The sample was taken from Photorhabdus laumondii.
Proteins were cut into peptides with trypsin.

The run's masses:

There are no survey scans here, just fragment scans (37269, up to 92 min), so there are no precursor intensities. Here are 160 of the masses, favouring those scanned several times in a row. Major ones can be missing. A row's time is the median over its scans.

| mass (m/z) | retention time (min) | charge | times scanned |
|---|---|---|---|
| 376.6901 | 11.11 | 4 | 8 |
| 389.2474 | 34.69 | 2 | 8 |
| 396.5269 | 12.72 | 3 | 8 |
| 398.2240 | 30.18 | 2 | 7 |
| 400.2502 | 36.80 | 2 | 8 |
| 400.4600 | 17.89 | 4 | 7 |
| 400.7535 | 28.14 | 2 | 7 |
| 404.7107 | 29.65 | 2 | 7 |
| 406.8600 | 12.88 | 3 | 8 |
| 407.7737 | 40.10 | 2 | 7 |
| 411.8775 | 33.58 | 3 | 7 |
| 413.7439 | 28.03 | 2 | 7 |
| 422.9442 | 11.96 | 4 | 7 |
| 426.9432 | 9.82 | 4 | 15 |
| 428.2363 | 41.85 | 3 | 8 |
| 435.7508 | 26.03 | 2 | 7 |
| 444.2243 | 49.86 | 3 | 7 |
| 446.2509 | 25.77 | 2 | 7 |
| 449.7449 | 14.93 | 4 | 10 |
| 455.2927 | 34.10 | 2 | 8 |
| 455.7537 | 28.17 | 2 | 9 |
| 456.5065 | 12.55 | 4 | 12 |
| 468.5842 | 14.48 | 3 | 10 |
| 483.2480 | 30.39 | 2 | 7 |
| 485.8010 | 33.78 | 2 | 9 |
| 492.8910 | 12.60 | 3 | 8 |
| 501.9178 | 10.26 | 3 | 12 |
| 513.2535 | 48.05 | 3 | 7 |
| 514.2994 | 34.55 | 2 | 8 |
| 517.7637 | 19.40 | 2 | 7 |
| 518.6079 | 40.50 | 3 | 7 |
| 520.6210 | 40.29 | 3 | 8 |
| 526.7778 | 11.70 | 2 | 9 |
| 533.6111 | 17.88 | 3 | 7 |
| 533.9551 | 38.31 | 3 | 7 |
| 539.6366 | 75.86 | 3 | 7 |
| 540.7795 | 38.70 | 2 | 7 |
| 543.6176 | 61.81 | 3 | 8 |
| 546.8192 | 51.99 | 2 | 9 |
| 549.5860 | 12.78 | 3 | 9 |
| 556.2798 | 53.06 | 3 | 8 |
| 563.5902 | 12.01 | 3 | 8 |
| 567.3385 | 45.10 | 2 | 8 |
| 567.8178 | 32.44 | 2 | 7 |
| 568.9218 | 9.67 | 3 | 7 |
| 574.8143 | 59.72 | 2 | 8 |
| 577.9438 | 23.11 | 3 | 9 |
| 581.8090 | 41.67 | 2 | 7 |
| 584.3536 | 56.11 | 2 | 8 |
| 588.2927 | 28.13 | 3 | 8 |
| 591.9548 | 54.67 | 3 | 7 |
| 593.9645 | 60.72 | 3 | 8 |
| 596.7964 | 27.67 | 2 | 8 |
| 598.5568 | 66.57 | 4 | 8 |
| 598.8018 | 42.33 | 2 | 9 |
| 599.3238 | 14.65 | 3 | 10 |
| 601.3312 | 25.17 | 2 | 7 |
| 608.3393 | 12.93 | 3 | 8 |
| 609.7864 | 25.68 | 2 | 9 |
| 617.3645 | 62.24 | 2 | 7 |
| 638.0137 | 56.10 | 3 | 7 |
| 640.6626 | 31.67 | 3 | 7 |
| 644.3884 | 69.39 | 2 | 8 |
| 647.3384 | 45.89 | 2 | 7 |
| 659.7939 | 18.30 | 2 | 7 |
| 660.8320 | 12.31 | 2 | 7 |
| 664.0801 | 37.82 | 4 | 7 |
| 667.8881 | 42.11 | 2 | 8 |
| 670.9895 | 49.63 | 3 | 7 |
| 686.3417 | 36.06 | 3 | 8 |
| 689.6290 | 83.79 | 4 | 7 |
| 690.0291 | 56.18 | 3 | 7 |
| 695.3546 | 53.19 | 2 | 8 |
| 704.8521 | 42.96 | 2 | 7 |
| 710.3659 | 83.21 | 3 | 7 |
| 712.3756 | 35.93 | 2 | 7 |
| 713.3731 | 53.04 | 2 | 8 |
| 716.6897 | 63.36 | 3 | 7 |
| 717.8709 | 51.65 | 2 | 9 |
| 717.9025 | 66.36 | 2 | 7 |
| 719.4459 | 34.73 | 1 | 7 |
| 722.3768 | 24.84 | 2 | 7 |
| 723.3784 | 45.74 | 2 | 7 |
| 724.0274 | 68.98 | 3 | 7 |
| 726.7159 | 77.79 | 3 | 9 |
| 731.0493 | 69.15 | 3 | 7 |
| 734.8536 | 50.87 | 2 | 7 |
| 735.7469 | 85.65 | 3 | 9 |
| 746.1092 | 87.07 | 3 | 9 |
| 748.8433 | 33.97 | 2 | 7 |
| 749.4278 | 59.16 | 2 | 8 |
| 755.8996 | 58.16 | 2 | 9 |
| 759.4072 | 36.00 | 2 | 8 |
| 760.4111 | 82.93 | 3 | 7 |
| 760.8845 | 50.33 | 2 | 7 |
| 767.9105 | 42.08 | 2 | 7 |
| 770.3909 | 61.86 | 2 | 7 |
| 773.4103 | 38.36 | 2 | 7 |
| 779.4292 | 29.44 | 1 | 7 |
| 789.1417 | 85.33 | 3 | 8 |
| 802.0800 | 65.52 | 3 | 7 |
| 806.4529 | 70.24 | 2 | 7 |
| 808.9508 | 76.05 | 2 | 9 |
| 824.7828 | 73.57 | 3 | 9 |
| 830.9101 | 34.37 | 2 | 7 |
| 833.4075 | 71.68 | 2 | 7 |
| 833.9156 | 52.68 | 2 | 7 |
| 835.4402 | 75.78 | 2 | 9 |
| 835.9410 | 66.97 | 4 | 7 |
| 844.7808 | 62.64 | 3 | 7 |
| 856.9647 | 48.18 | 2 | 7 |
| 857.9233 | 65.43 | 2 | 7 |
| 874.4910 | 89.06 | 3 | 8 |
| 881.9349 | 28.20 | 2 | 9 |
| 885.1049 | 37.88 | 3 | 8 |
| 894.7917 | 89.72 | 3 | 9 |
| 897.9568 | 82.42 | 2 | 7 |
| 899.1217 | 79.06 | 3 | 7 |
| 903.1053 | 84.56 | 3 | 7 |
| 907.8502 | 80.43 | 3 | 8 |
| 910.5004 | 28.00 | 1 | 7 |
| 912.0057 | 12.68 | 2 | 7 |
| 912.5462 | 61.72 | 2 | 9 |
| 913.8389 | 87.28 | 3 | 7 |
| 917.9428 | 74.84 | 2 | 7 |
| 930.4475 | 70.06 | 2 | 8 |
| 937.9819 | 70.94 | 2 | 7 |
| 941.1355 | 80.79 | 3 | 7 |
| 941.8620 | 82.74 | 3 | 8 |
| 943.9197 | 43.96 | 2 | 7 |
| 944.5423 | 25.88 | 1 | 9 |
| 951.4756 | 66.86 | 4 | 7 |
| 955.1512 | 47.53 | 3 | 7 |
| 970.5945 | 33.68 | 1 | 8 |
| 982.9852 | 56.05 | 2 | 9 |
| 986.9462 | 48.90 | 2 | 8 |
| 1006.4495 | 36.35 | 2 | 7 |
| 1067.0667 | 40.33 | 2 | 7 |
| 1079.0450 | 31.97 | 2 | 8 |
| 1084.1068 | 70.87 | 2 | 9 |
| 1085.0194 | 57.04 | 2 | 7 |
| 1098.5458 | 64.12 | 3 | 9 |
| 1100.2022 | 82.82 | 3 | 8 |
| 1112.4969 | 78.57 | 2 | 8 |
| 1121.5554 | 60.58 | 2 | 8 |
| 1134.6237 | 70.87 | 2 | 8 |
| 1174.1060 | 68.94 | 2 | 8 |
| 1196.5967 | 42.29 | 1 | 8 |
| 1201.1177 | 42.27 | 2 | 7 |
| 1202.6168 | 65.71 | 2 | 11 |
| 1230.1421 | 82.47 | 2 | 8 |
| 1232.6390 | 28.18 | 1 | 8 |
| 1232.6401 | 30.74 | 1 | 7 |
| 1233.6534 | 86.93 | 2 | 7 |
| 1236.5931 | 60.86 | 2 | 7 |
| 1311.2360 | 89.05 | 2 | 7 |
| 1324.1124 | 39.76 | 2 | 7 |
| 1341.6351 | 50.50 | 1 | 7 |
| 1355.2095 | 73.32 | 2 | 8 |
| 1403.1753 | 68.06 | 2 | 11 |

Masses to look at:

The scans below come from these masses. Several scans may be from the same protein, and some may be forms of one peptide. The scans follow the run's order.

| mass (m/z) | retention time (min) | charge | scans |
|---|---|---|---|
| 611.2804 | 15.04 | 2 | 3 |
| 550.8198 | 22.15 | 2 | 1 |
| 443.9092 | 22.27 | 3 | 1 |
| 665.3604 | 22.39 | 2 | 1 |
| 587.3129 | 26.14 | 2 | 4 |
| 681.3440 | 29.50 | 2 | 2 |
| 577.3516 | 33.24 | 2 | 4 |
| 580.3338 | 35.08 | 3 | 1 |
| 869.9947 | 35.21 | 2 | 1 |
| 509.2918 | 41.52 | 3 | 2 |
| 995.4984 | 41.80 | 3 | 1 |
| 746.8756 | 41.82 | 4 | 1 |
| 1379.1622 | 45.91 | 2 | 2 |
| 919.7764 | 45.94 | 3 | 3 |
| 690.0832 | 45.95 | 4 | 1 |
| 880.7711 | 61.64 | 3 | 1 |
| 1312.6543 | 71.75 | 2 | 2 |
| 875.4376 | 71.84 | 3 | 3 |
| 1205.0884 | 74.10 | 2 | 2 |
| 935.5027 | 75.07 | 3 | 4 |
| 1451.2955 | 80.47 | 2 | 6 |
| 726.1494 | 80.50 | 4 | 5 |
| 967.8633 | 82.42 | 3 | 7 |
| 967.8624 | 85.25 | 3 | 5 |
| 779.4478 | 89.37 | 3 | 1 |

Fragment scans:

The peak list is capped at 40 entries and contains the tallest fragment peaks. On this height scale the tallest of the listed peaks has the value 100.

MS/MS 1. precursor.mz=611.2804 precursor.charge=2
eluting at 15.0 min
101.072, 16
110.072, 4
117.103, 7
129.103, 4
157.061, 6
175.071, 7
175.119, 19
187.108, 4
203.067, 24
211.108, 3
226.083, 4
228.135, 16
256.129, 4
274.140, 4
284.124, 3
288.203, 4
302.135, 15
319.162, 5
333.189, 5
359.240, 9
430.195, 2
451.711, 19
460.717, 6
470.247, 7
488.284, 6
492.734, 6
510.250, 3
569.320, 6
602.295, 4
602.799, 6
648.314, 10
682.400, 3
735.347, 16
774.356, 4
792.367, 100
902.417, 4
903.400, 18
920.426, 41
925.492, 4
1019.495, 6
Potential peptides:
* SDVQGSC[Carbamidomethyl]EAIR (confident, 99%)
Peak assignments: y7 = 792.367; y8 = 920.426; b2 = 203.067; y1 = 175.119; y8-18(2+) = 451.711; y8-17 = 903.400; internal VQ = 228.135; y6 = 735.347; imm Q = 101.072; b3 = 302.135; y5 = 648.314; y3 = 359.240; a2 = 175.071; y4 = 488.284; y9 = 1019.495; y8(2+) = 460.717; y2 = 288.203; y8-18 = 902.417; a3 = 274.140; y7-18 = 774.356; y9(2+) = 510.250; b3-18 = 284.124; b4 = 430.195

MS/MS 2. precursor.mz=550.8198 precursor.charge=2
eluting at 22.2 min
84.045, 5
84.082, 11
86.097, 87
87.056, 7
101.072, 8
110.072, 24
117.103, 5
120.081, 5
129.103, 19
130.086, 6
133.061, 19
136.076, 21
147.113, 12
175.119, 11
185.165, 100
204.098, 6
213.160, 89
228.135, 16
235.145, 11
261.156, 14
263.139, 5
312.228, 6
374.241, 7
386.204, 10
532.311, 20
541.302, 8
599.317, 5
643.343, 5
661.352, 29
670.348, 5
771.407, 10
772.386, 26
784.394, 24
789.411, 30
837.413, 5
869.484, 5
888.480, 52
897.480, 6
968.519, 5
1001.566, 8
Potential peptides:
* VLVQEGTLNK (confident, 99%)
Peak assignments: a2 = 185.165; b2 = 213.160; imm L/I = 86.097; y8 = 888.480; y7 = 789.411; y6 = 661.352; y7-17 = 772.386; y5 = 532.311; y1-18 = 129.103; internal VQ = 228.135; y2 = 261.156; y1 = 147.113; imm K-17 = 84.082; y7-18 = 771.407; y7-18(2+) = 386.204; imm Q = 101.072; y9 = 1001.566; y3 = 374.241; imm N = 87.056; y1-17 = 130.086; b3 = 312.228; imm E-18 = 84.045; y6-18 = 643.343

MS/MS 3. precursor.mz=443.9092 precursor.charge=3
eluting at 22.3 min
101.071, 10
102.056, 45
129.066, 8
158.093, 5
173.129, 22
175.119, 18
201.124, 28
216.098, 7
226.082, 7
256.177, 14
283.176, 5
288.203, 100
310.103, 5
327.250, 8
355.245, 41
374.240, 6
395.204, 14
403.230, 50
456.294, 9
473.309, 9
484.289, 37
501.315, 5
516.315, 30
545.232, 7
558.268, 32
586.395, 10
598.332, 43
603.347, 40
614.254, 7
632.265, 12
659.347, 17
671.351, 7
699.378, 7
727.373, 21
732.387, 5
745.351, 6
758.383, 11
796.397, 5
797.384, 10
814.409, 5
Potential peptides:
* RVVENESLDLR (confident, 99%)
Peak assignments: y2 = 288.203; y3 = 403.230; imm E = 102.056; b5 = 598.332; b3 = 355.245; y5 = 603.347; b4 = 484.289; y4 = 516.315; internal SL = 201.124; internal SL-28 = 173.129; b6 = 727.373; y1 = 175.119; b2 = 256.177; b7-17 = 797.384; a4 = 456.294; a3 = 327.250; a6 = 699.378; y6 = 732.387; y1-17 = 158.093; b7 = 814.409; b7-18 = 796.397
Likely also present: GASLYGYR (2+), giving b2 = 129.066; b3 = 216.098; y3 = 395.204; y4 = 558.268; y5 = 671.351; y6 = 758.383

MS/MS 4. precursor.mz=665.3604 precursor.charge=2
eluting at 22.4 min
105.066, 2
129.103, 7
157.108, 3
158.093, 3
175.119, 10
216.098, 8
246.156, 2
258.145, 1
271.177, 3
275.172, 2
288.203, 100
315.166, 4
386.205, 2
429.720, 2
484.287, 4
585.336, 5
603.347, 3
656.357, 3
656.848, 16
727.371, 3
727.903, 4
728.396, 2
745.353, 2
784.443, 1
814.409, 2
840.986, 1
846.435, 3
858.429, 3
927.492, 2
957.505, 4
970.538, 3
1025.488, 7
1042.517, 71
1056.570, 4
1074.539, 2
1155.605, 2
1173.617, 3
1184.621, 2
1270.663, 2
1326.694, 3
Same neutral mass as scan 3, in a different charge state and at about the same time. Shared peaks include scan 3's b4, b6, b7, y1, y2 and y5.
Potential peptides:
* RVVENESLDLR (confident, 99%)
Peak assignments: y2 = 288.203; b9 = 1042.517; precursor-17(2+) = 656.848; y1 = 175.119; b9-17 = 1025.488; y5-18 = 585.336; b4 = 484.287; y2-17 = 271.177; b6 = 727.371; y1-17 = 158.093; y5 = 603.347; y1-18 = 157.108; y10 = 1173.617; precursor-18(2+) = 656.357; y7 = 846.435; b10 = 1155.605; y9 = 1074.539; b7 = 814.409; y3-17 = 386.205; b8 = 927.492
Likely also present: RDSGESIIVVQK (2+), giving y2 = 275.172; b7 = 745.353; b8 = 858.429; b9 = 957.505; b10 = 1056.570; b11 = 1184.621

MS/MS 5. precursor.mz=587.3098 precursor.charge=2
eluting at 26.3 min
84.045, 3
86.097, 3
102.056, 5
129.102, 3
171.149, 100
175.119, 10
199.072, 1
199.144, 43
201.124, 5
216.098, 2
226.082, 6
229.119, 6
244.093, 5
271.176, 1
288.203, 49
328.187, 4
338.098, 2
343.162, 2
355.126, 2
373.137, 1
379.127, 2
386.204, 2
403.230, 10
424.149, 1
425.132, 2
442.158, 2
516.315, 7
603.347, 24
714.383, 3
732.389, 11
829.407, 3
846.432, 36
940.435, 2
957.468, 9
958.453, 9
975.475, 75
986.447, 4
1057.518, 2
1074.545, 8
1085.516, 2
Relative to scan 3, the neutral mass is about 156.10 Da lighter. The peaks in common include scan 3's y1, y2, y3, y4, y5 and y6. Shifted by that mass: that scan's b3 to 199.144 (b2 here), b4 to 328.187 (b3 here).
Potential peptides:
* VVENESLDLR (confident, 99%)
Peak assignments: a2 = 171.149; y8 = 975.475; y2 = 288.203; b2 = 199.144; y7 = 846.432; y5 = 603.347; y6 = 732.389; y3 = 403.230; y1 = 175.119; y8-17 = 958.453; y8-18 = 957.468; y9 = 1074.545; y4 = 516.315; internal VE = 229.119; internal EN-18 = 226.082; internal SL = 201.124; internal EN = 244.093; imm E = 102.056; b3 = 328.187; imm E-18 = 84.045; y6-18 = 714.383; y7-17 = 829.407; imm L/I = 86.097; internal VEN = 343.162; y9-17 = 1057.518; internal EN-28 = 216.098; internal ENE-18 = 355.126; y3-17 = 386.204; internal ENE = 373.137; y2-17 = 271.176

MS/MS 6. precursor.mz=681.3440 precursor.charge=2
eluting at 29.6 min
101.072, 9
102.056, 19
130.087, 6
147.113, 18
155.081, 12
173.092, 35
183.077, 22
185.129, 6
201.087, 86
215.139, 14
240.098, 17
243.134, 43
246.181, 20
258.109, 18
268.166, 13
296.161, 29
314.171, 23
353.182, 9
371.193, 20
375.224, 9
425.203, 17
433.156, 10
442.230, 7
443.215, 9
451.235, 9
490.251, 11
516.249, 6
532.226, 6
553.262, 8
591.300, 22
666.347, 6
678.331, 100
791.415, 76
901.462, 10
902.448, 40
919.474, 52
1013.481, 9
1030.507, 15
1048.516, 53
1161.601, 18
Potential peptides:
* EALEQLSTDEVK (confident, 99%)
Peak assignments: y6 = 678.331; b2 = 201.087; y7 = 791.415; y9 = 1048.516; y8 = 919.474; internal LE = 243.134; y8-17 = 902.448; a2 = 173.092; b3-18 = 296.161; b3 = 314.171; y5 = 591.300; b2-18 = 183.077; internal LEQ = 371.193; y2 = 246.181; a1 = 102.056; y10 = 1161.601; internal EQ = 258.109; y1 = 147.113; b4-18 = 425.203; internal EQ-18 = 240.098; y9-18 = 1030.507; internal LE-28 = 215.139; y4 = 490.251; y8-18 = 901.462; internal STDE = 433.156; internal LEQ-18 = 353.182; y8-18(2+) = 451.235; b4 = 443.215; imm Q = 101.072; y3 = 375.224; b5-18 = 553.262; internal ALEQ = 442.230; y1-17 = 130.087; y9-17(2+) = 516.249; internal AL = 185.129; b6-18 = 666.347

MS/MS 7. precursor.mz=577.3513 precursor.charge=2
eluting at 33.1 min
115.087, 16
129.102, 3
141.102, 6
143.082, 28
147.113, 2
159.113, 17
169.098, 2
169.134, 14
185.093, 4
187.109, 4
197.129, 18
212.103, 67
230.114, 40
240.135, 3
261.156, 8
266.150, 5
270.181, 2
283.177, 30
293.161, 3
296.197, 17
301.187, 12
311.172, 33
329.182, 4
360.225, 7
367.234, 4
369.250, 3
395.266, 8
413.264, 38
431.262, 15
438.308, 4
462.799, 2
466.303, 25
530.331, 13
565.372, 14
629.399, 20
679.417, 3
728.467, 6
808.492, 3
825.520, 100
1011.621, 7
Potential peptides:
* AASVPVVVAVNK (confident, 99%)
Peak assignments: y8 = 825.520; b3-18 = 212.103; b3 = 230.114; y8(2+) = 413.264; b4-18 = 311.172; b2 = 143.082; internal PVVVA = 466.303; y6 = 629.399; internal VP = 197.129; internal VPV = 296.197; internal SV-28 = 159.113; a2 = 115.087; y4 = 431.262; internal VP-28 = 169.134; internal PVVVAV = 565.372; y5 = 530.331; a4 = 301.187; internal VPVV = 395.266; y2 = 261.156; y10 = 1011.621; y3 = 360.225; y7 = 728.467; b4 = 329.182; internal SV = 187.109; y1-18 = 129.102; y8-17 = 808.492; internal VVVA = 369.250; internal VVA = 270.181; y1 = 147.113; y9(2+) = 462.799; internal SV-18 = 169.098

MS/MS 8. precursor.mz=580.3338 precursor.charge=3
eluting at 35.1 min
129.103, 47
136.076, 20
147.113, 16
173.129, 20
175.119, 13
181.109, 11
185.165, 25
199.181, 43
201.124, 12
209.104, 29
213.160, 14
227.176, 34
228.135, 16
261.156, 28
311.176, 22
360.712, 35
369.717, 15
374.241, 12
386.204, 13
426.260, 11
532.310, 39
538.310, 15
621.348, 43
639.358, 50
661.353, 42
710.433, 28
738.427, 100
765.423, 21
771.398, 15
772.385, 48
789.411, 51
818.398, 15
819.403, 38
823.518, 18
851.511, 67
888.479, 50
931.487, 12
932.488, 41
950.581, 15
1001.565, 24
Compared with scan 2, the neutral mass is about 638.35 Da heavier. Shared peaks include that scan's y1, y2, y3, y5, y6, y7, y8 and y9. Moved by the same mass: that scan's b2 to 851.511 (b9 here), b3 to 950.581 (b10 here).
Potential peptides:
* GRGPVATVLVQEGTLNK (confident, 99%)
Peak assignments: b8 = 738.427; b9 = 851.511; y7 = 789.411; b7 = 639.358; y8 = 888.479; y7-17 = 772.385; y1-18 = 129.103; b7-18 = 621.348; y6 = 661.353; y5 = 532.310; b8-18(2+) = 360.712; a8 = 710.433; y2 = 261.156; internal VL-28 = 185.165; y9 = 1001.565; b7-18(2+) = 311.176; internal TV-28 = 173.129; a9 = 823.518; y1 = 147.113; internal VQ = 228.135; y7-18 = 771.398; b8(2+) = 369.717; b10 = 950.581; b6 = 538.310; internal VL = 213.160; y7-18(2+) = 386.204; internal TV = 201.124; y3 = 374.241; b9(2+) = 426.260

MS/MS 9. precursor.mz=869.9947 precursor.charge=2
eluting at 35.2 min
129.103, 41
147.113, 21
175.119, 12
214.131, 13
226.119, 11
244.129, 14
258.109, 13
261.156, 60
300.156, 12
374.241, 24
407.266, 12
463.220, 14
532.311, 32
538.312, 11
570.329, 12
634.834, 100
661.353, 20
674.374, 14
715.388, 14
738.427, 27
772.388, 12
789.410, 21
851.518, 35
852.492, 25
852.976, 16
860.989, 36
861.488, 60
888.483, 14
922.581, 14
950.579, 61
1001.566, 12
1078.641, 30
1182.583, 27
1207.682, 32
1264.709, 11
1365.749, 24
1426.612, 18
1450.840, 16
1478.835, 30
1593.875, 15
The same neutral mass as scan 8, in a different charge state and at about the same time. Shared peaks include scan 8's y1, y2, y3, y5, y6, y7, y8 and y9.
Potential peptides:
* GRGPVATVLVQEGTLNK (confident, 99%)
Peak assignments: b10 = 950.579; precursor-17(2+) = 861.488; y2 = 261.156; y1-18 = 129.103; precursor-18(2+) = 860.989; b9 = 851.518; y5 = 532.311; b12 = 1207.682; b11 = 1078.641; b15 = 1478.835; b8 = 738.427; b14 = 1365.749; y3 = 374.241; y7 = 789.410; y1 = 147.113; y6 = 661.353; y14-18 = 1450.840; y8 = 888.483; y2-17 = 244.129; a10 = 922.581; b14-18(2+) = 674.374; internal QE = 258.109; b2 = 214.131; y9 = 1001.566; y7-17 = 772.388; b13 = 1264.709; b6 = 538.312

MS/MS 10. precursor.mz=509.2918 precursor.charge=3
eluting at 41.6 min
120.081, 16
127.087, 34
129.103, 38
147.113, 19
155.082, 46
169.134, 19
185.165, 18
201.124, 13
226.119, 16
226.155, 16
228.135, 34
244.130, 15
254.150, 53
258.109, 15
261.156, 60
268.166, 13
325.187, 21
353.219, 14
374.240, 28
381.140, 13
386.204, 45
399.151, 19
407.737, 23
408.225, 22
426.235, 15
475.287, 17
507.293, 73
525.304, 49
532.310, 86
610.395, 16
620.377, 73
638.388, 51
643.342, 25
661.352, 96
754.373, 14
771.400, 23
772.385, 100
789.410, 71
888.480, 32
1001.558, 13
Against scan 9, the neutral mass is about 213.12 Da lighter. Recurring here: that scan's y1, y2, y3, y5, y6, y7, y8 and y9. Shifted by that mass: scan 9's b6 to 325.187 (b4 here), b8 to 525.304 (b6 here), b9 to 638.388 (b7 here).
Potential peptides:
* GPVATVLVQEGTLNK (confident, 99%)
Peak assignments: y7-17 = 772.385; y6 = 661.352; y5 = 532.310; b7-18 = 620.377; b6-18 = 507.293; y7 = 789.410; y2 = 261.156; b3 = 254.150; b7 = 638.388; b6 = 525.304; b2 = 155.082; y7-18(2+) = 386.204; y1-18 = 129.103; a2 = 127.087; internal VQ = 228.135; y8 = 888.480; y3 = 374.240; y6-18 = 643.342; y7-18 = 771.400; b5-18 = 408.225; b4 = 325.187; y1 = 147.113; y4 = 475.287; a7 = 610.395; a3 = 226.155; y2-17 = 244.130; b5 = 426.235; internal QE = 258.109; internal TV = 201.124; y9 = 1001.558; internal PVA = 268.166

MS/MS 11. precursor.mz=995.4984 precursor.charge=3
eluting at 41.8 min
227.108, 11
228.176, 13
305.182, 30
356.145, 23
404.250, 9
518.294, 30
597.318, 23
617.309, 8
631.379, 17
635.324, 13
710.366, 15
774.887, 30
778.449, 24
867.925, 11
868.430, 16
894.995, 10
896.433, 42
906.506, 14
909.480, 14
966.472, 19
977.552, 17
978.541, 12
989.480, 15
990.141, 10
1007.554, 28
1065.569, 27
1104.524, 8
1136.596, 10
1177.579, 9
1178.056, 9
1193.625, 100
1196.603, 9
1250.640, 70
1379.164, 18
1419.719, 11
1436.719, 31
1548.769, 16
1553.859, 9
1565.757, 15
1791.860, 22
Potential peptides:
* VKSELSQHGVQPEEWGGETQFINVSAK (confident, 99%)
Peak assignments: b11 = 1193.625; y12 = 1250.640; b16(2+) = 896.433; y13 = 1436.719; y3 = 305.182; y5 = 518.294; b14(2+) = 774.887; y9 = 1007.554; b10 = 1065.569; y7 = 778.449; b11(2+) = 597.318; internal PEE = 356.145; b16 = 1791.860; y25(2+) = 1379.164; y6 = 631.379; b15(2+) iso1 = 868.430; b14 = 1548.769; b13(2+) = 710.366; y14 = 1565.757; b8 = 909.480; y8 = 906.506; b13 = 1419.719; b15(2+) = 867.925; y10 = 1136.596; y4 = 404.250; y12-17(2+) = 617.309

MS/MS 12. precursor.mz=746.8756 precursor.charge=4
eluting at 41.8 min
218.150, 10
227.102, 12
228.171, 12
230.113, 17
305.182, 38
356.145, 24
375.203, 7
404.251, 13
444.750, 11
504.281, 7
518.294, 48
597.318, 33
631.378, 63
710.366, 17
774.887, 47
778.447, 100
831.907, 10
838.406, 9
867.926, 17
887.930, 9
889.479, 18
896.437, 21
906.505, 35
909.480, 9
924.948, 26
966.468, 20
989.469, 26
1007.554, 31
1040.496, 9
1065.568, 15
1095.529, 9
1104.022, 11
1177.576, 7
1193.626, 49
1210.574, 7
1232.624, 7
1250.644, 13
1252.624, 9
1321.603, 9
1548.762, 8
Same neutral mass as scan 11, in a different charge state and at about the same time. Shared peaks include scan 11's y3, y4, y5, y6, y7, y8, y9 and y12.
Potential peptides:
* VKSELSQHGVQPEEWGGETQFINVSAK (confident, 99%)
Peak assignments: y7 = 778.447; y6 = 631.378; b11 = 1193.626; y5 = 518.294; b14(2+) = 774.887; y3 = 305.182; y8 = 906.505; b11(2+) = 597.318; y9 = 1007.554; b18(2+) = 989.469; b17(2+) = 924.948; internal PEE = 356.145; b16(2+) = 896.437; y8-17 = 889.479; b15(2+) = 867.926; b13(2+) = 710.366; internal TQ = 230.113; b10 = 1065.568; y4 = 404.251; y12 = 1250.644; internal PE = 227.102; b2 = 228.171; b20(2+) = 1104.022; y8-18(2+) = 444.750; y2 = 218.150; b8 = 909.480; b16-17(2+) = 887.930; b14 = 1548.762; y12-18 = 1232.624; y9(2+) = 504.281; internal FIN = 375.203

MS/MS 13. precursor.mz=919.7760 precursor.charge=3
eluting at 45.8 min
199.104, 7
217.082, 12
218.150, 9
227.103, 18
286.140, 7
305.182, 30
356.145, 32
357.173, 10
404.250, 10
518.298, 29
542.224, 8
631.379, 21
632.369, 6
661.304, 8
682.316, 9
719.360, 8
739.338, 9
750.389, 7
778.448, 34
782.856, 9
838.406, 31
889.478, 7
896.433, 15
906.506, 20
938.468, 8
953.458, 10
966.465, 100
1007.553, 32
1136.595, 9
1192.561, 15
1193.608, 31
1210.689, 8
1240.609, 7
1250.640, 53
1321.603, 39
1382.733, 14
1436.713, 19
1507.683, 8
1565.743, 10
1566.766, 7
Compared with scan 12, the neutral mass is about 227.17 Da lighter. Recurring here: that scan's y3, y4, y5, y6, y7, y8, y9 and y12. Shifted by that mass, divided by the ion's charge: scan 12's b8 to 682.316 (b6 here), b10 to 838.406 (b8 here), b11 to 966.465 (b9 here), b14 to 1321.603 (b12 here), b14(2+) to 661.304 (b12(2+) here).
Potential peptides:
* SELSQHGVQPEEWGGETQFINVSAK (confident, 99%)
Peak assignments: b9 = 966.465; y12 = 1250.640; b12 = 1321.603; y7 = 778.448; internal PEE = 356.145; y9 = 1007.553; y11 = 1193.608; b8 = 838.406; y3 = 305.182; y5 = 518.298; y6 = 631.379; y8 = 906.506; y13 = 1436.713; internal PE = 227.103; b11 = 1192.561; y16(2+) = 896.433; b2 = 217.082; y4 = 404.250; b7 = 739.338; b14(2+) = 782.856; b6 = 682.316; y10 = 1136.595; y2 = 218.150; a9 = 938.468; b13 = 1507.683; b12(2+) = 661.304; internal PEEW = 542.224; internal PE-28 = 199.104; y8-17 = 889.478

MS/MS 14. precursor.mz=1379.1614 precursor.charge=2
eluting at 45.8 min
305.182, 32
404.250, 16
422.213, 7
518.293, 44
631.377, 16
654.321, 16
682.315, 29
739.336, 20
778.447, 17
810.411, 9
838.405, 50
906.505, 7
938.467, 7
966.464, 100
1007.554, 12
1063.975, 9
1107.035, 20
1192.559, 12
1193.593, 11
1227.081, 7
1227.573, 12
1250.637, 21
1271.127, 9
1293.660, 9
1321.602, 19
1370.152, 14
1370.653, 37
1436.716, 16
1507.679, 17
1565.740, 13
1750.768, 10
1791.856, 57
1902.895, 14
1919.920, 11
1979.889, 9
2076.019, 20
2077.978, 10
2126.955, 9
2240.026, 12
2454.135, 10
Same neutral mass as scan 13, in a different charge state and at about the same time. Recurring here: that scan's y4, y5, y6, y7, y8, y9, y12 and y13.
Potential peptides:
* SELSQHGVQPEEWGGETQFINVSAK (confident, 99%)
Peak assignments: b9 = 966.464; y16 = 1791.856; b8 = 838.405; y5 = 518.293; precursor-17(2+) = 1370.653; y3 = 305.182; b6 = 682.315; y12 = 1250.637; y20(2+) = 1107.035; y19 = 2076.019; b7 = 739.336; b12 = 1321.602; b13 = 1507.679; y7 = 778.447; y6 = 631.377; y4 = 404.250; a6 = 654.321; y13 = 1436.716; y17-17 = 1902.895; precursor-18(2+) = 1370.152; b22(2+) iso1 = 1227.573; y9 = 1007.554; b20 = 2240.026; b11 = 1192.559; y17 = 1919.920; b16 = 1750.768; b19(2+) = 1063.975; a8 = 810.411; b18 = 1979.889; b19 = 2126.955; y23(2+) = 1271.127; internal QHGV = 422.213; a9 = 938.467; y8 = 906.505; b22(2+) = 1227.081

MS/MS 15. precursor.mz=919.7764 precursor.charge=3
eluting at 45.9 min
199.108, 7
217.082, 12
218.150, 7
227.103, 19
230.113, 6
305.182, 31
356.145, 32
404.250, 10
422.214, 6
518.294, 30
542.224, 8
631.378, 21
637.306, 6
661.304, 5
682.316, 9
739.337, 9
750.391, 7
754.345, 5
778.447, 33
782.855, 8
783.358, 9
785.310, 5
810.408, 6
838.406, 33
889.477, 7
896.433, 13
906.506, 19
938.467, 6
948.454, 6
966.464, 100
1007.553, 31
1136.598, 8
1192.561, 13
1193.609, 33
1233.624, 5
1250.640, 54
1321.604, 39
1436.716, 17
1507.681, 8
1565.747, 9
Same neutral mass as scan 14, at another charge and at about the same time. Recurring here: that scan's y4, y5, y6, y7, y8, y9, y12 and y13.
Potential peptides:
* SELSQHGVQPEEWGGETQFINVSAK (confident, 99%)
Peak assignments: b9 = 966.464; y12 = 1250.640; b12 = 1321.604; b8 = 838.406; y7 = 778.447; y11 = 1193.609; internal PEE = 356.145; y3 = 305.182; y9 = 1007.553; y5 = 518.294; y6 = 631.378; internal PE = 227.103; y8 = 906.506; y13 = 1436.716; y16(2+) = 896.433; b11 = 1192.561; b2 = 217.082; y4 = 404.250; y14 = 1565.747; b6 = 682.316; b7 = 739.337; b14(2+) iso1 = 783.358; b14(2+) = 782.855; y10 = 1136.598; b13 = 1507.681; internal PEEW = 542.224; y8-17 = 889.477; internal PE-28 = 199.108; y2 = 218.150; internal QHGV = 422.214; a9 = 938.467; b9-18 = 948.454; internal TQ = 230.113; a8 = 810.408; b12(2+) = 661.304; b13(2+) = 754.345

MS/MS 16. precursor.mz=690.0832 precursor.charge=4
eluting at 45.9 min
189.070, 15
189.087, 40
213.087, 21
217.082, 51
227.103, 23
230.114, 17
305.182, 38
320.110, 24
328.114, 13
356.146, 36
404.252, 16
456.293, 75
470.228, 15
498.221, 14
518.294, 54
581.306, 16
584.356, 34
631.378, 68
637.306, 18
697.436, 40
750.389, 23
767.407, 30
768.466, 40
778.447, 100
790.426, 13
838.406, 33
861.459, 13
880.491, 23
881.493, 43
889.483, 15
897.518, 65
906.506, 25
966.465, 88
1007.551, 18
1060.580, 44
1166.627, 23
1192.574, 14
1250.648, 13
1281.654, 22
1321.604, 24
The same neutral mass as scan 13, in a different charge state and at about the same time. Recurring here: that scan's y3, y4, y5, y6, y7, y8, y9 and y12.
Potential peptides:
* SELSQHGVQPEEWGGETQFINVSAK (confident, 99%)
Peak assignments: y7 = 778.447; b9 = 966.465; y6 = 631.378; y5 = 518.294; b2 = 217.082; a2 = 189.087; y3 = 305.182; internal PEE = 356.146; b8 = 838.406; y8 = 906.506; b12 = 1321.604; internal PE = 227.103; y9 = 1007.551; internal TQ = 230.114; y4 = 404.252; y8-17 = 889.483; y12 = 1250.648

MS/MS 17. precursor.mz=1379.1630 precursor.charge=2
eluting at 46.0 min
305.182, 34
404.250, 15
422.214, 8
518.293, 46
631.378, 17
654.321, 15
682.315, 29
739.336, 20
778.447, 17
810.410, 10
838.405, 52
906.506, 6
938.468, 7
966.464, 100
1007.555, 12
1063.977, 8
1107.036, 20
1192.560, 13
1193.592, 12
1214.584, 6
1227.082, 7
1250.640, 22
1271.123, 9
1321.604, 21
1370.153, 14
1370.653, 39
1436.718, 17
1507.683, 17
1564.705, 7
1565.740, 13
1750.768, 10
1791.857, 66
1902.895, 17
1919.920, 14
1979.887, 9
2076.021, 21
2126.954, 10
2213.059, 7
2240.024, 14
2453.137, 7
Same precursor as scan 14 and at about the same time. The peaks in common include that scan's y9, y12, y13, y16, y17, y19, y20(2+) and y23(2+).
Potential peptides:
* SELSQHGVQPEEWGGETQFINVSAK (confident, 99%)
Peak assignments: b9 = 966.464; y16 = 1791.857; b8 = 838.405; y5 = 518.293; precursor-17(2+) = 1370.653; y3 = 305.182; b6 = 682.315; y12 = 1250.640; y19 = 2076.021; b12 = 1321.604; y20(2+) = 1107.036; b7 = 739.336; b13 = 1507.683; y6 = 631.378; y7 = 778.447; y17-17 = 1902.895; y13 = 1436.718; y4 = 404.250; a6 = 654.321; b20 = 2240.024; precursor-18(2+) = 1370.153; y17 = 1919.920; b11 = 1192.560; y9 = 1007.555; a8 = 810.410; b19 = 2126.954; b16 = 1750.768; y23(2+) = 1271.123; b18 = 1979.887; internal QHGV = 422.214; b19(2+) = 1063.977; b14 = 1564.705; b22 = 2453.137; b22(2+) = 1227.082; a9 = 938.468; y20 = 2213.059; y22(2+) = 1214.584; y8 = 906.506

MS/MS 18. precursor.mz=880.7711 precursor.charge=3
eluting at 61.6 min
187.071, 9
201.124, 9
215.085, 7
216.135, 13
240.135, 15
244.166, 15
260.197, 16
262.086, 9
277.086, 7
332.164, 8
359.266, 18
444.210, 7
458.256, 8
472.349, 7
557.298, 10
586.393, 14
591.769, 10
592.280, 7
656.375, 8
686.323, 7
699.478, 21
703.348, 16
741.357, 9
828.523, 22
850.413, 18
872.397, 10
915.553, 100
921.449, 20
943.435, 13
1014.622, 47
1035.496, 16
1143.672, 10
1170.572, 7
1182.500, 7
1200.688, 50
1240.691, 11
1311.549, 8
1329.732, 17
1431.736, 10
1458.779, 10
Potential peptides:
* SKLENMFANM[Oxidation]EEGEVSELNIVLK (confident, 99%)
Peak assignments: y8 = 915.553; y11 = 1200.688; y9 = 1014.622; y7 = 828.523; y6 = 699.478; b8 = 921.449; b7 = 850.413; y3 = 359.266; y12 = 1329.732; b9 = 1035.496; b6 = 703.348; y2 = 260.197; y5 = 586.393; b2 = 216.135; y10 = 1143.672; y13 = 1458.779; b10(2+) = 591.769; internal NM[Oxidation] = 262.086; internal EG = 187.071; b10(2+) iso1 = 592.280; b6-17 = 686.323; internal M[Oxidation]E = 277.086; internal SELN = 444.210; y4 = 472.349

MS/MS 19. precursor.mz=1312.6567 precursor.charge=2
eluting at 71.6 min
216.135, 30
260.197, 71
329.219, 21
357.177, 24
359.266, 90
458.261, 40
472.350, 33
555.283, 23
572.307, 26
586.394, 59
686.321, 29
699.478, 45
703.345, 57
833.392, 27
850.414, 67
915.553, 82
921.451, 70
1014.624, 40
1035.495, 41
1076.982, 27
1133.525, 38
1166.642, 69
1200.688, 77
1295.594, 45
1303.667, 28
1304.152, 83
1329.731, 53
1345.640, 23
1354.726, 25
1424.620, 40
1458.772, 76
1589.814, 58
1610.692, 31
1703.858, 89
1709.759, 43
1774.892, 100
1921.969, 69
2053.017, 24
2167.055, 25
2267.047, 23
Against scan 18, the neutral mass is about 15.99 Da lighter. Recurring here: scan 18's y4, y5, y6, y8, y9, y11, y12 and y13.
Potential peptides:
* SKLENMFANMEEGEVSELNIVLK (confident, 99%)
Peak assignments: y16 = 1774.892; y3 = 359.266; y15 = 1703.858; precursor-17(2+) = 1304.152; y8 = 915.553; y11 = 1200.688; y13 = 1458.772; y2 = 260.197; b8 = 921.451; y17 = 1921.969; b7 = 850.414; y5 = 586.394; y14 = 1589.814; b6 = 703.345; y12 = 1329.731; y6 = 699.478; b15 = 1709.759; b9 = 1035.495; y9 = 1014.624; b4 = 458.261; b12 = 1424.620; b20(2+) = 1133.525; y4 = 472.350; b14 = 1610.692; b2 = 216.135; b6-17 = 686.321; b7-17 = 833.392; b19(2+) = 1076.982; b5 = 572.307; y19 = 2167.055; y18 = 2053.017; internal LEN = 357.177; b5-17 = 555.283; b3 = 329.219

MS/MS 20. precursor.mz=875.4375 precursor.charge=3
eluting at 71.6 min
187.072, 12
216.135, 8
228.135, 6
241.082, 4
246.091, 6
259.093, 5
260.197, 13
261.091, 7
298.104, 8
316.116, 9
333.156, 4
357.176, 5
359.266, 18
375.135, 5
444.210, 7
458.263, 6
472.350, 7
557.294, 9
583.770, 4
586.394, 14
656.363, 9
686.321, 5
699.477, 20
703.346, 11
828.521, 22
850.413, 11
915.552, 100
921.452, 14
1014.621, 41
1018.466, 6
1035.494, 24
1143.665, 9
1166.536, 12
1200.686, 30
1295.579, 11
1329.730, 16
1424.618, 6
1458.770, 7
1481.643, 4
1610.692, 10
Same neutral mass as scan 19, at another charge and at about the same time. Shared peaks include scan 19's y4, y5, y6, y8, y9, y11, y12 and y13.
Potential peptides:
* SKLENMFANMEEGEVSELNIVLK (confident, 99%)
Peak assignments: y8 = 915.552; y9 = 1014.621; y11 = 1200.686; b9 = 1035.494; y7 = 828.521; y6 = 699.477; y3 = 359.266; y12 = 1329.730; b8 = 921.452; y5 = 586.394; y2 = 260.197; b10 = 1166.536; internal EG = 187.072; b11 = 1295.579; b7 = 850.413; b6 = 703.346; b14 = 1610.692; internal EEG = 316.116; y10 = 1143.665; y12-18(2+) = 656.363; internal EEG-18 = 298.104; b2 = 216.135; y13 = 1458.770; y4 = 472.350; internal SELN = 444.210; internal ME = 261.091; internal NM = 246.091; b12 = 1424.618; internal LN = 228.135; b4 = 458.263; b9-17 = 1018.466; b6-17 = 686.321; internal ENM = 375.135; internal EE = 259.093; internal LEN = 357.176; b10(2+) = 583.770; b13 = 1481.643; internal FAN = 333.156; internal EE-18 = 241.082

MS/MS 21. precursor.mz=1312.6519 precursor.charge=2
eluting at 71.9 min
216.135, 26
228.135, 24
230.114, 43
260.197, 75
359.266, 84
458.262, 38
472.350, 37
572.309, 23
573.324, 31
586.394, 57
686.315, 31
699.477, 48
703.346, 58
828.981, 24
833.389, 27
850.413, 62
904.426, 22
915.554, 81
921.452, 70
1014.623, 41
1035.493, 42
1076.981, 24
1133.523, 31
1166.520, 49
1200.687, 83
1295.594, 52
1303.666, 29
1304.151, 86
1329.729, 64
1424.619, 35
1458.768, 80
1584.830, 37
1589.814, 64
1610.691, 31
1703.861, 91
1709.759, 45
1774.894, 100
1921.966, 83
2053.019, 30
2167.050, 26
Same neutral mass as scan 20, in a different charge state and at about the same time. Shared peaks include that scan's y4, y5, y6, y8, y9, y11, y12 and y13.
Potential peptides:
* SKLENMFANMEEGEVSELNIVLK (confident, 99%)
Peak assignments: y16 = 1774.894; y15 = 1703.861; precursor-17(2+) = 1304.151; y3 = 359.266; y17 = 1921.966; y11 = 1200.687; y8 = 915.554; y13 = 1458.768; y2 = 260.197; b8 = 921.452; y12 = 1329.729; y14 = 1589.814; b7 = 850.413; b6 = 703.346; y5 = 586.394; b11 = 1295.594; y6 = 699.477; b15 = 1709.759; b9 = 1035.493; y9 = 1014.623; b4 = 458.262; y4 = 472.350; b12 = 1424.619; b6-17 = 686.315; b20(2+) = 1133.523; b14 = 1610.691; y18 = 2053.019; b7-17 = 833.389; b2 = 216.135; y19 = 2167.050; internal LN = 228.135; b19(2+) = 1076.981; b5 = 572.309; b8-17 = 904.426

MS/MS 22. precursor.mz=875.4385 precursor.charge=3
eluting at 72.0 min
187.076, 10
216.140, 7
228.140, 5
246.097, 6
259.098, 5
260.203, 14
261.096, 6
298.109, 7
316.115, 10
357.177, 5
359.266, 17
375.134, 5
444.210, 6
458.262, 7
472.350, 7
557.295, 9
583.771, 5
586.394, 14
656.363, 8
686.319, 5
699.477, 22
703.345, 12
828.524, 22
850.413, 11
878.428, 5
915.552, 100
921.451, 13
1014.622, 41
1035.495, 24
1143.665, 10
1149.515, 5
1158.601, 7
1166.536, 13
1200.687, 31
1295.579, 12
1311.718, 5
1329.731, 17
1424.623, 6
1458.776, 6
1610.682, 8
Same precursor as scan 20 and at about the same time. Shared peaks include scan 20's y6, y7, y8, y9, y10, y11, y12 and y13.
Potential peptides:
* SKLENMFANMEEGEVSELNIVLK (confident, 99%)
Peak assignments: y8 = 915.552; y9 = 1014.622; y11 = 1200.687; b9 = 1035.495; y7 = 828.524; y6 = 699.477; y12 = 1329.731; y3 = 359.266; y5 = 586.394; b8 = 921.451; b10 = 1166.536; b11 = 1295.579; b6 = 703.345; b7 = 850.413; internal EEG = 316.115; y10 = 1143.665; b14 = 1610.682; y12-18(2+) = 656.363; y4 = 472.350; internal EEG-18 = 298.109; b4 = 458.262; b12 = 1424.623; internal SELN = 444.210; y13 = 1458.776; b6-17 = 686.319; b10(2+) = 583.771; internal ENM = 375.134; internal LEN = 357.177; y12-18 = 1311.718; b10-17 = 1149.515

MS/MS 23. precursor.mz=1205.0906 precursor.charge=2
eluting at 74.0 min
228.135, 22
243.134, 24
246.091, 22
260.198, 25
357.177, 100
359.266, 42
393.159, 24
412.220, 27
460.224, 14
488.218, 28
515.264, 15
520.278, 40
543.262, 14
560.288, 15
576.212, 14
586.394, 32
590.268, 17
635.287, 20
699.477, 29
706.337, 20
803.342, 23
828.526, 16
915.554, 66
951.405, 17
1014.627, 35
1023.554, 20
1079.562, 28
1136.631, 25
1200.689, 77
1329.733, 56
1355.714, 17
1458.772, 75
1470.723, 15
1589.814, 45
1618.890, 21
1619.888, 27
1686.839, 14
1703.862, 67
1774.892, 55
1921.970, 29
Relative to scan 21, this peptide measures about 215.12 Da lighter. The peaks in common include that scan's y9, y11, y12, y13, y14, y15, y16 and y17. Moved by the same mass: that scan's b4 to 243.134 (b2 here), b5 to 357.177 (b3 here), b6 to 488.218 (b4 here), b7 to 635.287 (b5 here).
Potential peptides:
* LENMFANMEEGEVSELNIVLK (confident, 99%)
Peak assignments: b3 = 357.177; y11 = 1200.689; y13 = 1458.772; y15 = 1703.862; y8 = 915.554; y12 = 1329.733; y16 = 1774.892; y14 = 1589.814; y3 = 359.266; y9 = 1014.627; y5 = 586.394; y17 = 1921.970; y6 = 699.477; b4 = 488.218; y2 = 260.198; internal NMF = 393.159; b2 = 243.134; b7-17 = 803.342; internal NM = 246.091; internal LN = 228.135; b5 = 635.287; b8 = 951.405; y7 = 828.526; a4 = 460.224; y15-17 = 1686.839

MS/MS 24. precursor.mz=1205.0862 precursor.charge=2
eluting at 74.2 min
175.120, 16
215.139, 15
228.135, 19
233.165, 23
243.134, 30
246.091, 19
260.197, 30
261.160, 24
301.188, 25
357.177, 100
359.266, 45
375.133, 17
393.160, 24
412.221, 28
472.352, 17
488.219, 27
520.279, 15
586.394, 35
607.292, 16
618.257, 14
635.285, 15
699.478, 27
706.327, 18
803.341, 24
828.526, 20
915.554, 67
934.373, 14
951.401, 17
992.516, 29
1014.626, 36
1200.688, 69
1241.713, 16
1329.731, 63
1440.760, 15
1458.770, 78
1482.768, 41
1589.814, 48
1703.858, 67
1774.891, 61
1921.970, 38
Same precursor as scan 23 and at about the same time. Recurring here: scan 23's y9, y11, y12, y13, y14, y15, y16 and y17.
Potential peptides:
* LENMFANMEEGEVSELNIVLK (confident, 99%)
Peak assignments: b3 = 357.177; y13 = 1458.770; y11 = 1200.688; y8 = 915.554; y15 = 1703.858; y12 = 1329.731; y16 = 1774.891; y14 = 1589.814; y3 = 359.266; y17 = 1921.970; y9 = 1014.626; y5 = 586.394; b2 = 243.134; y2 = 260.197; b4 = 488.219; y6 = 699.478; internal NMF = 393.160; b7-17 = 803.341; y7 = 828.526; internal NM = 246.091; internal LN = 228.135; b6 = 706.327; y4 = 472.352; internal ENM = 375.133; b8 = 951.401; a5 = 607.292; b5 = 635.285; y13-18 = 1440.760; a2 = 215.139; b5-17 = 618.257

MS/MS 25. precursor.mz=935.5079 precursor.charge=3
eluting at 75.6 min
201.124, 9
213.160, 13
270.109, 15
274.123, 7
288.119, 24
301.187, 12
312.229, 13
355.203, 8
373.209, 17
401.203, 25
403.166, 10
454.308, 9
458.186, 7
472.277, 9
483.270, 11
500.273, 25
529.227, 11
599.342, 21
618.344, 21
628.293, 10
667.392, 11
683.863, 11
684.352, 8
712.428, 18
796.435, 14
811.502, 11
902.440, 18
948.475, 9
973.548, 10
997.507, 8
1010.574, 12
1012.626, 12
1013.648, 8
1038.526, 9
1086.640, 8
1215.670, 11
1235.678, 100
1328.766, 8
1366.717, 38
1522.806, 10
Potential peptides:
* ATDIVVLVVAADDGVMPQTIEAIQHAK (probable, 90%)
Peak assignments: y11 = 1235.678; y12 = 1366.717; b4 = 401.203; b5 = 500.273; b3 = 288.119; y11(2+) = 618.344; b6 = 599.342; b7 = 712.428; a4 = 373.209; b3-18 = 270.109; y7 = 796.435; internal IV = 213.160; internal IVV = 312.229; y9 = 1010.574; b8 = 811.502; y6 = 667.392; y4 = 483.270; y12(2+) = 683.863; y14 = 1522.806; internal DGVM = 403.166; y2-17 = 201.124; y20-17(2+) = 1038.526; a5 = 472.277; y19(2+) = 997.507

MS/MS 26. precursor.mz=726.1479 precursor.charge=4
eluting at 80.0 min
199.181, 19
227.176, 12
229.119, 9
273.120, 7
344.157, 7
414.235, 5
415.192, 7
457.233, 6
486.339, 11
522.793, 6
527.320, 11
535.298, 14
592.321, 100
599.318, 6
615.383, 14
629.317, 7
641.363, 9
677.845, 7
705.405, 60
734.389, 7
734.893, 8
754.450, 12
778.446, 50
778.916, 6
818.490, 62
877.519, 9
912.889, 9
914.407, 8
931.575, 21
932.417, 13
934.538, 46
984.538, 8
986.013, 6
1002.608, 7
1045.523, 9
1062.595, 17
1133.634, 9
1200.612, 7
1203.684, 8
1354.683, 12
Potential peptides:
* IIGSGVGGITETDATLAAASNAIILGFNVR (probable, 90%)
Peak assignments: y5 = 592.321; y7 = 818.490; y6 = 705.405; y8 = 931.575; a2 = 199.181; y4 = 535.298; b2 = 227.176; b15-18 = 1354.683; b9 = 754.450; b6 = 527.320; b8 = 641.363; y11 = 1203.684; b11 = 984.538; y9 = 1002.608; internal ASN = 273.120; b13 = 1200.612; internal AASN = 344.157
Likely also present: LDLDTASSELAQGVYEVVLR (3+), giving b2 = 229.119; b4 = 457.233; y4 = 486.339; y5 = 615.383; b6 = 629.317; y6 = 778.446; y7 = 877.519; b9 = 932.417; y8 = 934.538; y9 = 1062.595; y10 = 1133.634

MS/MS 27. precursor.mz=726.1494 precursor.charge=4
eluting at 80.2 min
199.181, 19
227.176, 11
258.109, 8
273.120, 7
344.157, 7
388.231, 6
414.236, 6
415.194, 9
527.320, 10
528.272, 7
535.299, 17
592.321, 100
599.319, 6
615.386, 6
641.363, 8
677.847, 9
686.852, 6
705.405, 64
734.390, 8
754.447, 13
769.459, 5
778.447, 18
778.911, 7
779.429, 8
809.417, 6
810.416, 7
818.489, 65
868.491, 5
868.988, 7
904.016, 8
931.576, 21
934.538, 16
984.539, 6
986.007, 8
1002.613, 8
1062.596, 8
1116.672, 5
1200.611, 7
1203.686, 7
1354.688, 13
Same precursor as scan 26 and at about the same time. The peaks in common include that scan's b13, y4, y5, y6, y7, y8, y9 and y11.
Potential peptides:
* IIGSGVGGITETDATLAAASNAIILGFNVR (confident, 99%)
Peak assignments: y5 = 592.321; y7 = 818.489; y6 = 705.405; y8 = 931.576; a2 = 199.181; y4 = 535.299; b9 = 754.447; b15-18 = 1354.688; b2 = 227.176; b6 = 527.320; b8 = 641.363; y9 = 1002.613; internal AASN = 344.157; internal ASN = 273.120; y11 = 1203.686; b13 = 1200.611; b11 = 984.539; y3 = 388.231
Likely also present: LDLDTASSELAQGVYEVVLR (3+), giving y5 = 615.386; y6 = 778.447; y8 = 934.538; y9 = 1062.596

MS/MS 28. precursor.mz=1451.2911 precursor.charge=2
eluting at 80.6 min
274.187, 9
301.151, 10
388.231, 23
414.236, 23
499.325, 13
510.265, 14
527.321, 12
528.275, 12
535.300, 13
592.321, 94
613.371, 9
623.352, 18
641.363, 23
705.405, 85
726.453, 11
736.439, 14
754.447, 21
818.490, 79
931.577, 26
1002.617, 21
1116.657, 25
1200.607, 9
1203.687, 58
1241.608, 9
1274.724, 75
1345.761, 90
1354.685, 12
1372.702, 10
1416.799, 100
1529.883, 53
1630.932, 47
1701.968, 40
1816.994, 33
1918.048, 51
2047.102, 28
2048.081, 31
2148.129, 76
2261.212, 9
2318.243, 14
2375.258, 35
The same neutral mass as scan 27, at another charge and at about the same time. Shared peaks include that scan's y3, y4, y5, y6, y7, y8, y9 and y11.
Potential peptides:
* IIGSGVGGITETDATLAAASNAIILGFNVR (confident, 99%)
Peak assignments: y14 = 1416.799; y5 = 592.321; y13 = 1345.761; y6 = 705.405; y7 = 818.490; y21 = 2148.129; y12 = 1274.724; y11 = 1203.687; y15 = 1529.883; y19 = 1918.048; y16 = 1630.932; y17 = 1701.968; y24 = 2375.258; y18 = 1816.994; y20 iso1 = 2048.081; y20 = 2047.102; y8 = 931.577; y10 = 1116.657; y3 = 388.231; b8 = 641.363; b9 = 754.447; y9 = 1002.617; b8-18 = 623.352; b9-18 = 736.439; y23 = 2318.243; a6 = 499.325; y4 = 535.300; b15-18 = 1354.685; b6 = 527.321; a9 = 726.453; b15 = 1372.702; internal GSGV = 301.151; a8 = 613.371; b13 = 1200.607; y22 = 2261.212; y2 = 274.187

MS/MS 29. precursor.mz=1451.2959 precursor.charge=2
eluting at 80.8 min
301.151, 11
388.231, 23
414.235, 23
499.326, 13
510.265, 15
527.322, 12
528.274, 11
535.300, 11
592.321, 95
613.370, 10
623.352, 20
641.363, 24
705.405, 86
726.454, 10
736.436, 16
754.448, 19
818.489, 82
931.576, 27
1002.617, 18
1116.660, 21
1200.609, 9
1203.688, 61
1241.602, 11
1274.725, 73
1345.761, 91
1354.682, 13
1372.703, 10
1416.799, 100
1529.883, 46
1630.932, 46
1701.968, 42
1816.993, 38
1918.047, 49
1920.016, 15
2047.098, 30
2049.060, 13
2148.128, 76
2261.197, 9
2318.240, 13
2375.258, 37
Same neutral mass as scan 27, in a different charge state. The peaks in common include that scan's y3, y4, y5, y6, y7, y8, y9 and y11.
Potential peptides:
* IIGSGVGGITETDATLAAASNAIILGFNVR (confident, 99%)
Peak assignments: y14 = 1416.799; y5 = 592.321; y13 = 1345.761; y6 = 705.405; y7 = 818.489; y21 = 2148.128; y12 = 1274.725; y11 = 1203.688; y19 = 1918.047; y16 = 1630.932; y15 = 1529.883; y17 = 1701.968; y18 = 1816.993; y24 = 2375.258; y20 = 2047.098; y8 = 931.576; b8 = 641.363; y3 = 388.231; y10 = 1116.660; b8-18 = 623.352; b9 = 754.448; y9 = 1002.617; b9-18 = 736.436; a6 = 499.326; b15-18 = 1354.682; y23 = 2318.240; b6 = 527.322; y4 = 535.300; internal GSGV = 301.151; a9 = 726.454; a8 = 613.370; b15 = 1372.703; b13 = 1200.609

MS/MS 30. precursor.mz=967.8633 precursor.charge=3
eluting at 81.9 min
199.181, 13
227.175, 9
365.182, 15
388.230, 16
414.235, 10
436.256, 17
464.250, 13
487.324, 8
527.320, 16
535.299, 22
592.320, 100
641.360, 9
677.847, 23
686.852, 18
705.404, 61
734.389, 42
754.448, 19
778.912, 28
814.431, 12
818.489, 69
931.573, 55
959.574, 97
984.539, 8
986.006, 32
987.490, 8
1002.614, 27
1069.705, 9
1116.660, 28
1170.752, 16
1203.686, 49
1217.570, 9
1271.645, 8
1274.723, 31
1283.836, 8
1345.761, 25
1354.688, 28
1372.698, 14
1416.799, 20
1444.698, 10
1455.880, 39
The same neutral mass as scan 27, in a different charge state, but 2 min later. The peaks in common include that scan's y3, y4, y5, y6, y7, y8, y9 and y11.
Potential peptides:
* IIGSGVGGITETDATLAAASNAIILGFNVR (confident, 99%)
Peak assignments: y5 = 592.320; y7 = 818.489; y6 = 705.404; y8 = 931.573; y11 = 1203.686; y12 = 1274.723; b15-18 = 1354.688; y10 = 1116.660; y9 = 1002.614; y13 = 1345.761; y4 = 535.299; y14 = 1416.799; b9 = 754.448; b6 = 527.320; y3 = 388.230; b15 = 1372.698; a2 = 199.181; b2 = 227.175; b8 = 641.360; b14 = 1271.645; b11 = 984.539
Likely also present: QPVGVGDLTSGLLLVNLLK (2+), giving y4 = 487.324; y10 = 1069.705; y11 = 1170.752; y12 = 1283.836; y14 = 1455.880

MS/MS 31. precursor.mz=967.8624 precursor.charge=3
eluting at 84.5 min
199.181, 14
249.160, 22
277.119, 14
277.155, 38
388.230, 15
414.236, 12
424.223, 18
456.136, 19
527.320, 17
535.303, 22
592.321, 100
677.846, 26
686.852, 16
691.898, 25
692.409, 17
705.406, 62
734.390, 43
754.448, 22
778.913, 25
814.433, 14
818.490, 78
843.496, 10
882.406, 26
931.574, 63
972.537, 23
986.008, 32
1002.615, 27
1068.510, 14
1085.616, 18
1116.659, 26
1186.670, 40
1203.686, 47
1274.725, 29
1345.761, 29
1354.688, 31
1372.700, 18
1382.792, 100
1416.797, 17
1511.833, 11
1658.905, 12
The same neutral mass as scan 28, in a different charge state, but 4 min later. The peaks in common include scan 28's y7, y8, y9, y10, y11, y12, y13 and y14.
Potential peptides:
* IIGSGVGGITETDATLAAASNAIILGFNVR (confident, 99%)
Peak assignments: y5 = 592.321; y7 = 818.490; y8 = 931.574; y6 = 705.406; y11 = 1203.686; y11-17 = 1186.670; b15-18 = 1354.688; y12 = 1274.725; y13 = 1345.761; y9 = 1002.615; y10 = 1116.659; y4 = 535.303; b9 = 754.448; b15 = 1372.700; y14 = 1416.797; b6 = 527.320; y3 = 388.230; a2 = 199.181

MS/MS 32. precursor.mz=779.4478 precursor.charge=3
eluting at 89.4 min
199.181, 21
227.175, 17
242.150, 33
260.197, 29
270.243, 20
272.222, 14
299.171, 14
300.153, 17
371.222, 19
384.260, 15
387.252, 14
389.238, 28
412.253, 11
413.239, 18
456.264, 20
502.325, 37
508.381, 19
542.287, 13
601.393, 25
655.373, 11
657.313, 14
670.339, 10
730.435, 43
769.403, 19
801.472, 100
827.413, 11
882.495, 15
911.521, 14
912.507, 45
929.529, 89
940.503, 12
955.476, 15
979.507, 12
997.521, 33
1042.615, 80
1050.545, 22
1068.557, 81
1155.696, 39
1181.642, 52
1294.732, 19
Potential peptides:
* AGIGIDELLDAILLQAEVLELK (confident, 99%)
Peak assignments: y7 = 801.472; y8 = 929.529; b11 = 1068.557; y9 = 1042.615; b12 = 1181.642; y8-17 = 912.507; y6 = 730.435; y10 = 1155.696; y4 = 502.325; b10 = 997.521; b3 = 242.150; y2 = 260.197; y3 = 389.238; y5 = 601.393; b11-18 = 1050.545; internal LL-28 = 199.181; y8-18(2+) = 456.264; b8 = 769.403; b13 = 1294.732; internal LLDA = 413.239; internal LDA = 300.153; internal LL = 227.175; a5 = 384.260; b9 = 882.495; b4 = 299.171; y8-18 = 911.521; b10-18 = 979.507; b5 = 412.253

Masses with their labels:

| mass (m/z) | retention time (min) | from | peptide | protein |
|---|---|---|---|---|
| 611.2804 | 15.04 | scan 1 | SDVQGSC[Carbamidomethyl]EAIR | infB |
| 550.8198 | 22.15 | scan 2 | VLVQEGTLNK | infB |
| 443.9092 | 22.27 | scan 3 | RVVENESLDLR | infB |
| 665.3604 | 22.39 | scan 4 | RVVENESLDLR | infB |
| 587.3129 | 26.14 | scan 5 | VVENESLDLR | infB |
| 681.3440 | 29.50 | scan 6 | EALEQLSTDEVK | infB |
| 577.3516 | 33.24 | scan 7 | AASVPVVVAVNK | infB |
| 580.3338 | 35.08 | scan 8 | GRGPVATVLVQEGTLNK | infB |
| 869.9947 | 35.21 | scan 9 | GRGPVATVLVQEGTLNK | infB |
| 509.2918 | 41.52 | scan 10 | GPVATVLVQEGTLNK | infB |
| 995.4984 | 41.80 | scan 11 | VKSELSQHGVQPEEWGGETQFINVSAK | infB |
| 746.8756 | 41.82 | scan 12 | VKSELSQHGVQPEEWGGETQFINVSAK | infB |
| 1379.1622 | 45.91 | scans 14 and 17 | SELSQHGVQPEEWGGETQFINVSAK | infB |
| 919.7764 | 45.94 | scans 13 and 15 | SELSQHGVQPEEWGGETQFINVSAK | infB |
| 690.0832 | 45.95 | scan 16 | SELSQHGVQPEEWGGETQFINVSAK | infB |
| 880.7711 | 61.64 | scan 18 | SKLENMFANM[Oxidation]EEGEVSELNIVLK | infB |
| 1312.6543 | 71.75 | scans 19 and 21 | SKLENMFANMEEGEVSELNIVLK | infB |
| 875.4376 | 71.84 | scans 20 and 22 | SKLENMFANMEEGEVSELNIVLK | infB |
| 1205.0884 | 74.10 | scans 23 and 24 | LENMFANMEEGEVSELNIVLK | infB |
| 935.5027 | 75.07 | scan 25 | ATDIVVLVVAADDGVMPQTIEAIQHAK | infB |
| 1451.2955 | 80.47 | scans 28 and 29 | IIGSGVGGITETDATLAAASNAIILGFNVR | infB |
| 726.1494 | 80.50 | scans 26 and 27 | IIGSGVGGITETDATLAAASNAIILGFNVR | infB |
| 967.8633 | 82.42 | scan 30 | IIGSGVGGITETDATLAAASNAIILGFNVR | infB |
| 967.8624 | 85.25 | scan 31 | IIGSGVGGITETDATLAAASNAIILGFNVR | infB |
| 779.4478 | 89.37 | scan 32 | AGIGIDELLDAILLQAEVLELK | infB |

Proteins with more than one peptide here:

- Scans 1, 2, 3, 4, 5, 6, 7, 8, 9, 10, 11, 12, 13, 14, 15, 16, 17, 18, 19, 20, 21, 22, 23, 24, 25, 26, 27, 28, 29, 30, 31 and 32: 15 peptides of Translation initiation factor IF-2 (infB, Q7MYY7). These scans cover residues 480-518, 529-577, 596-612, 691-736, 739-768 and 775-785 of its 909 residues.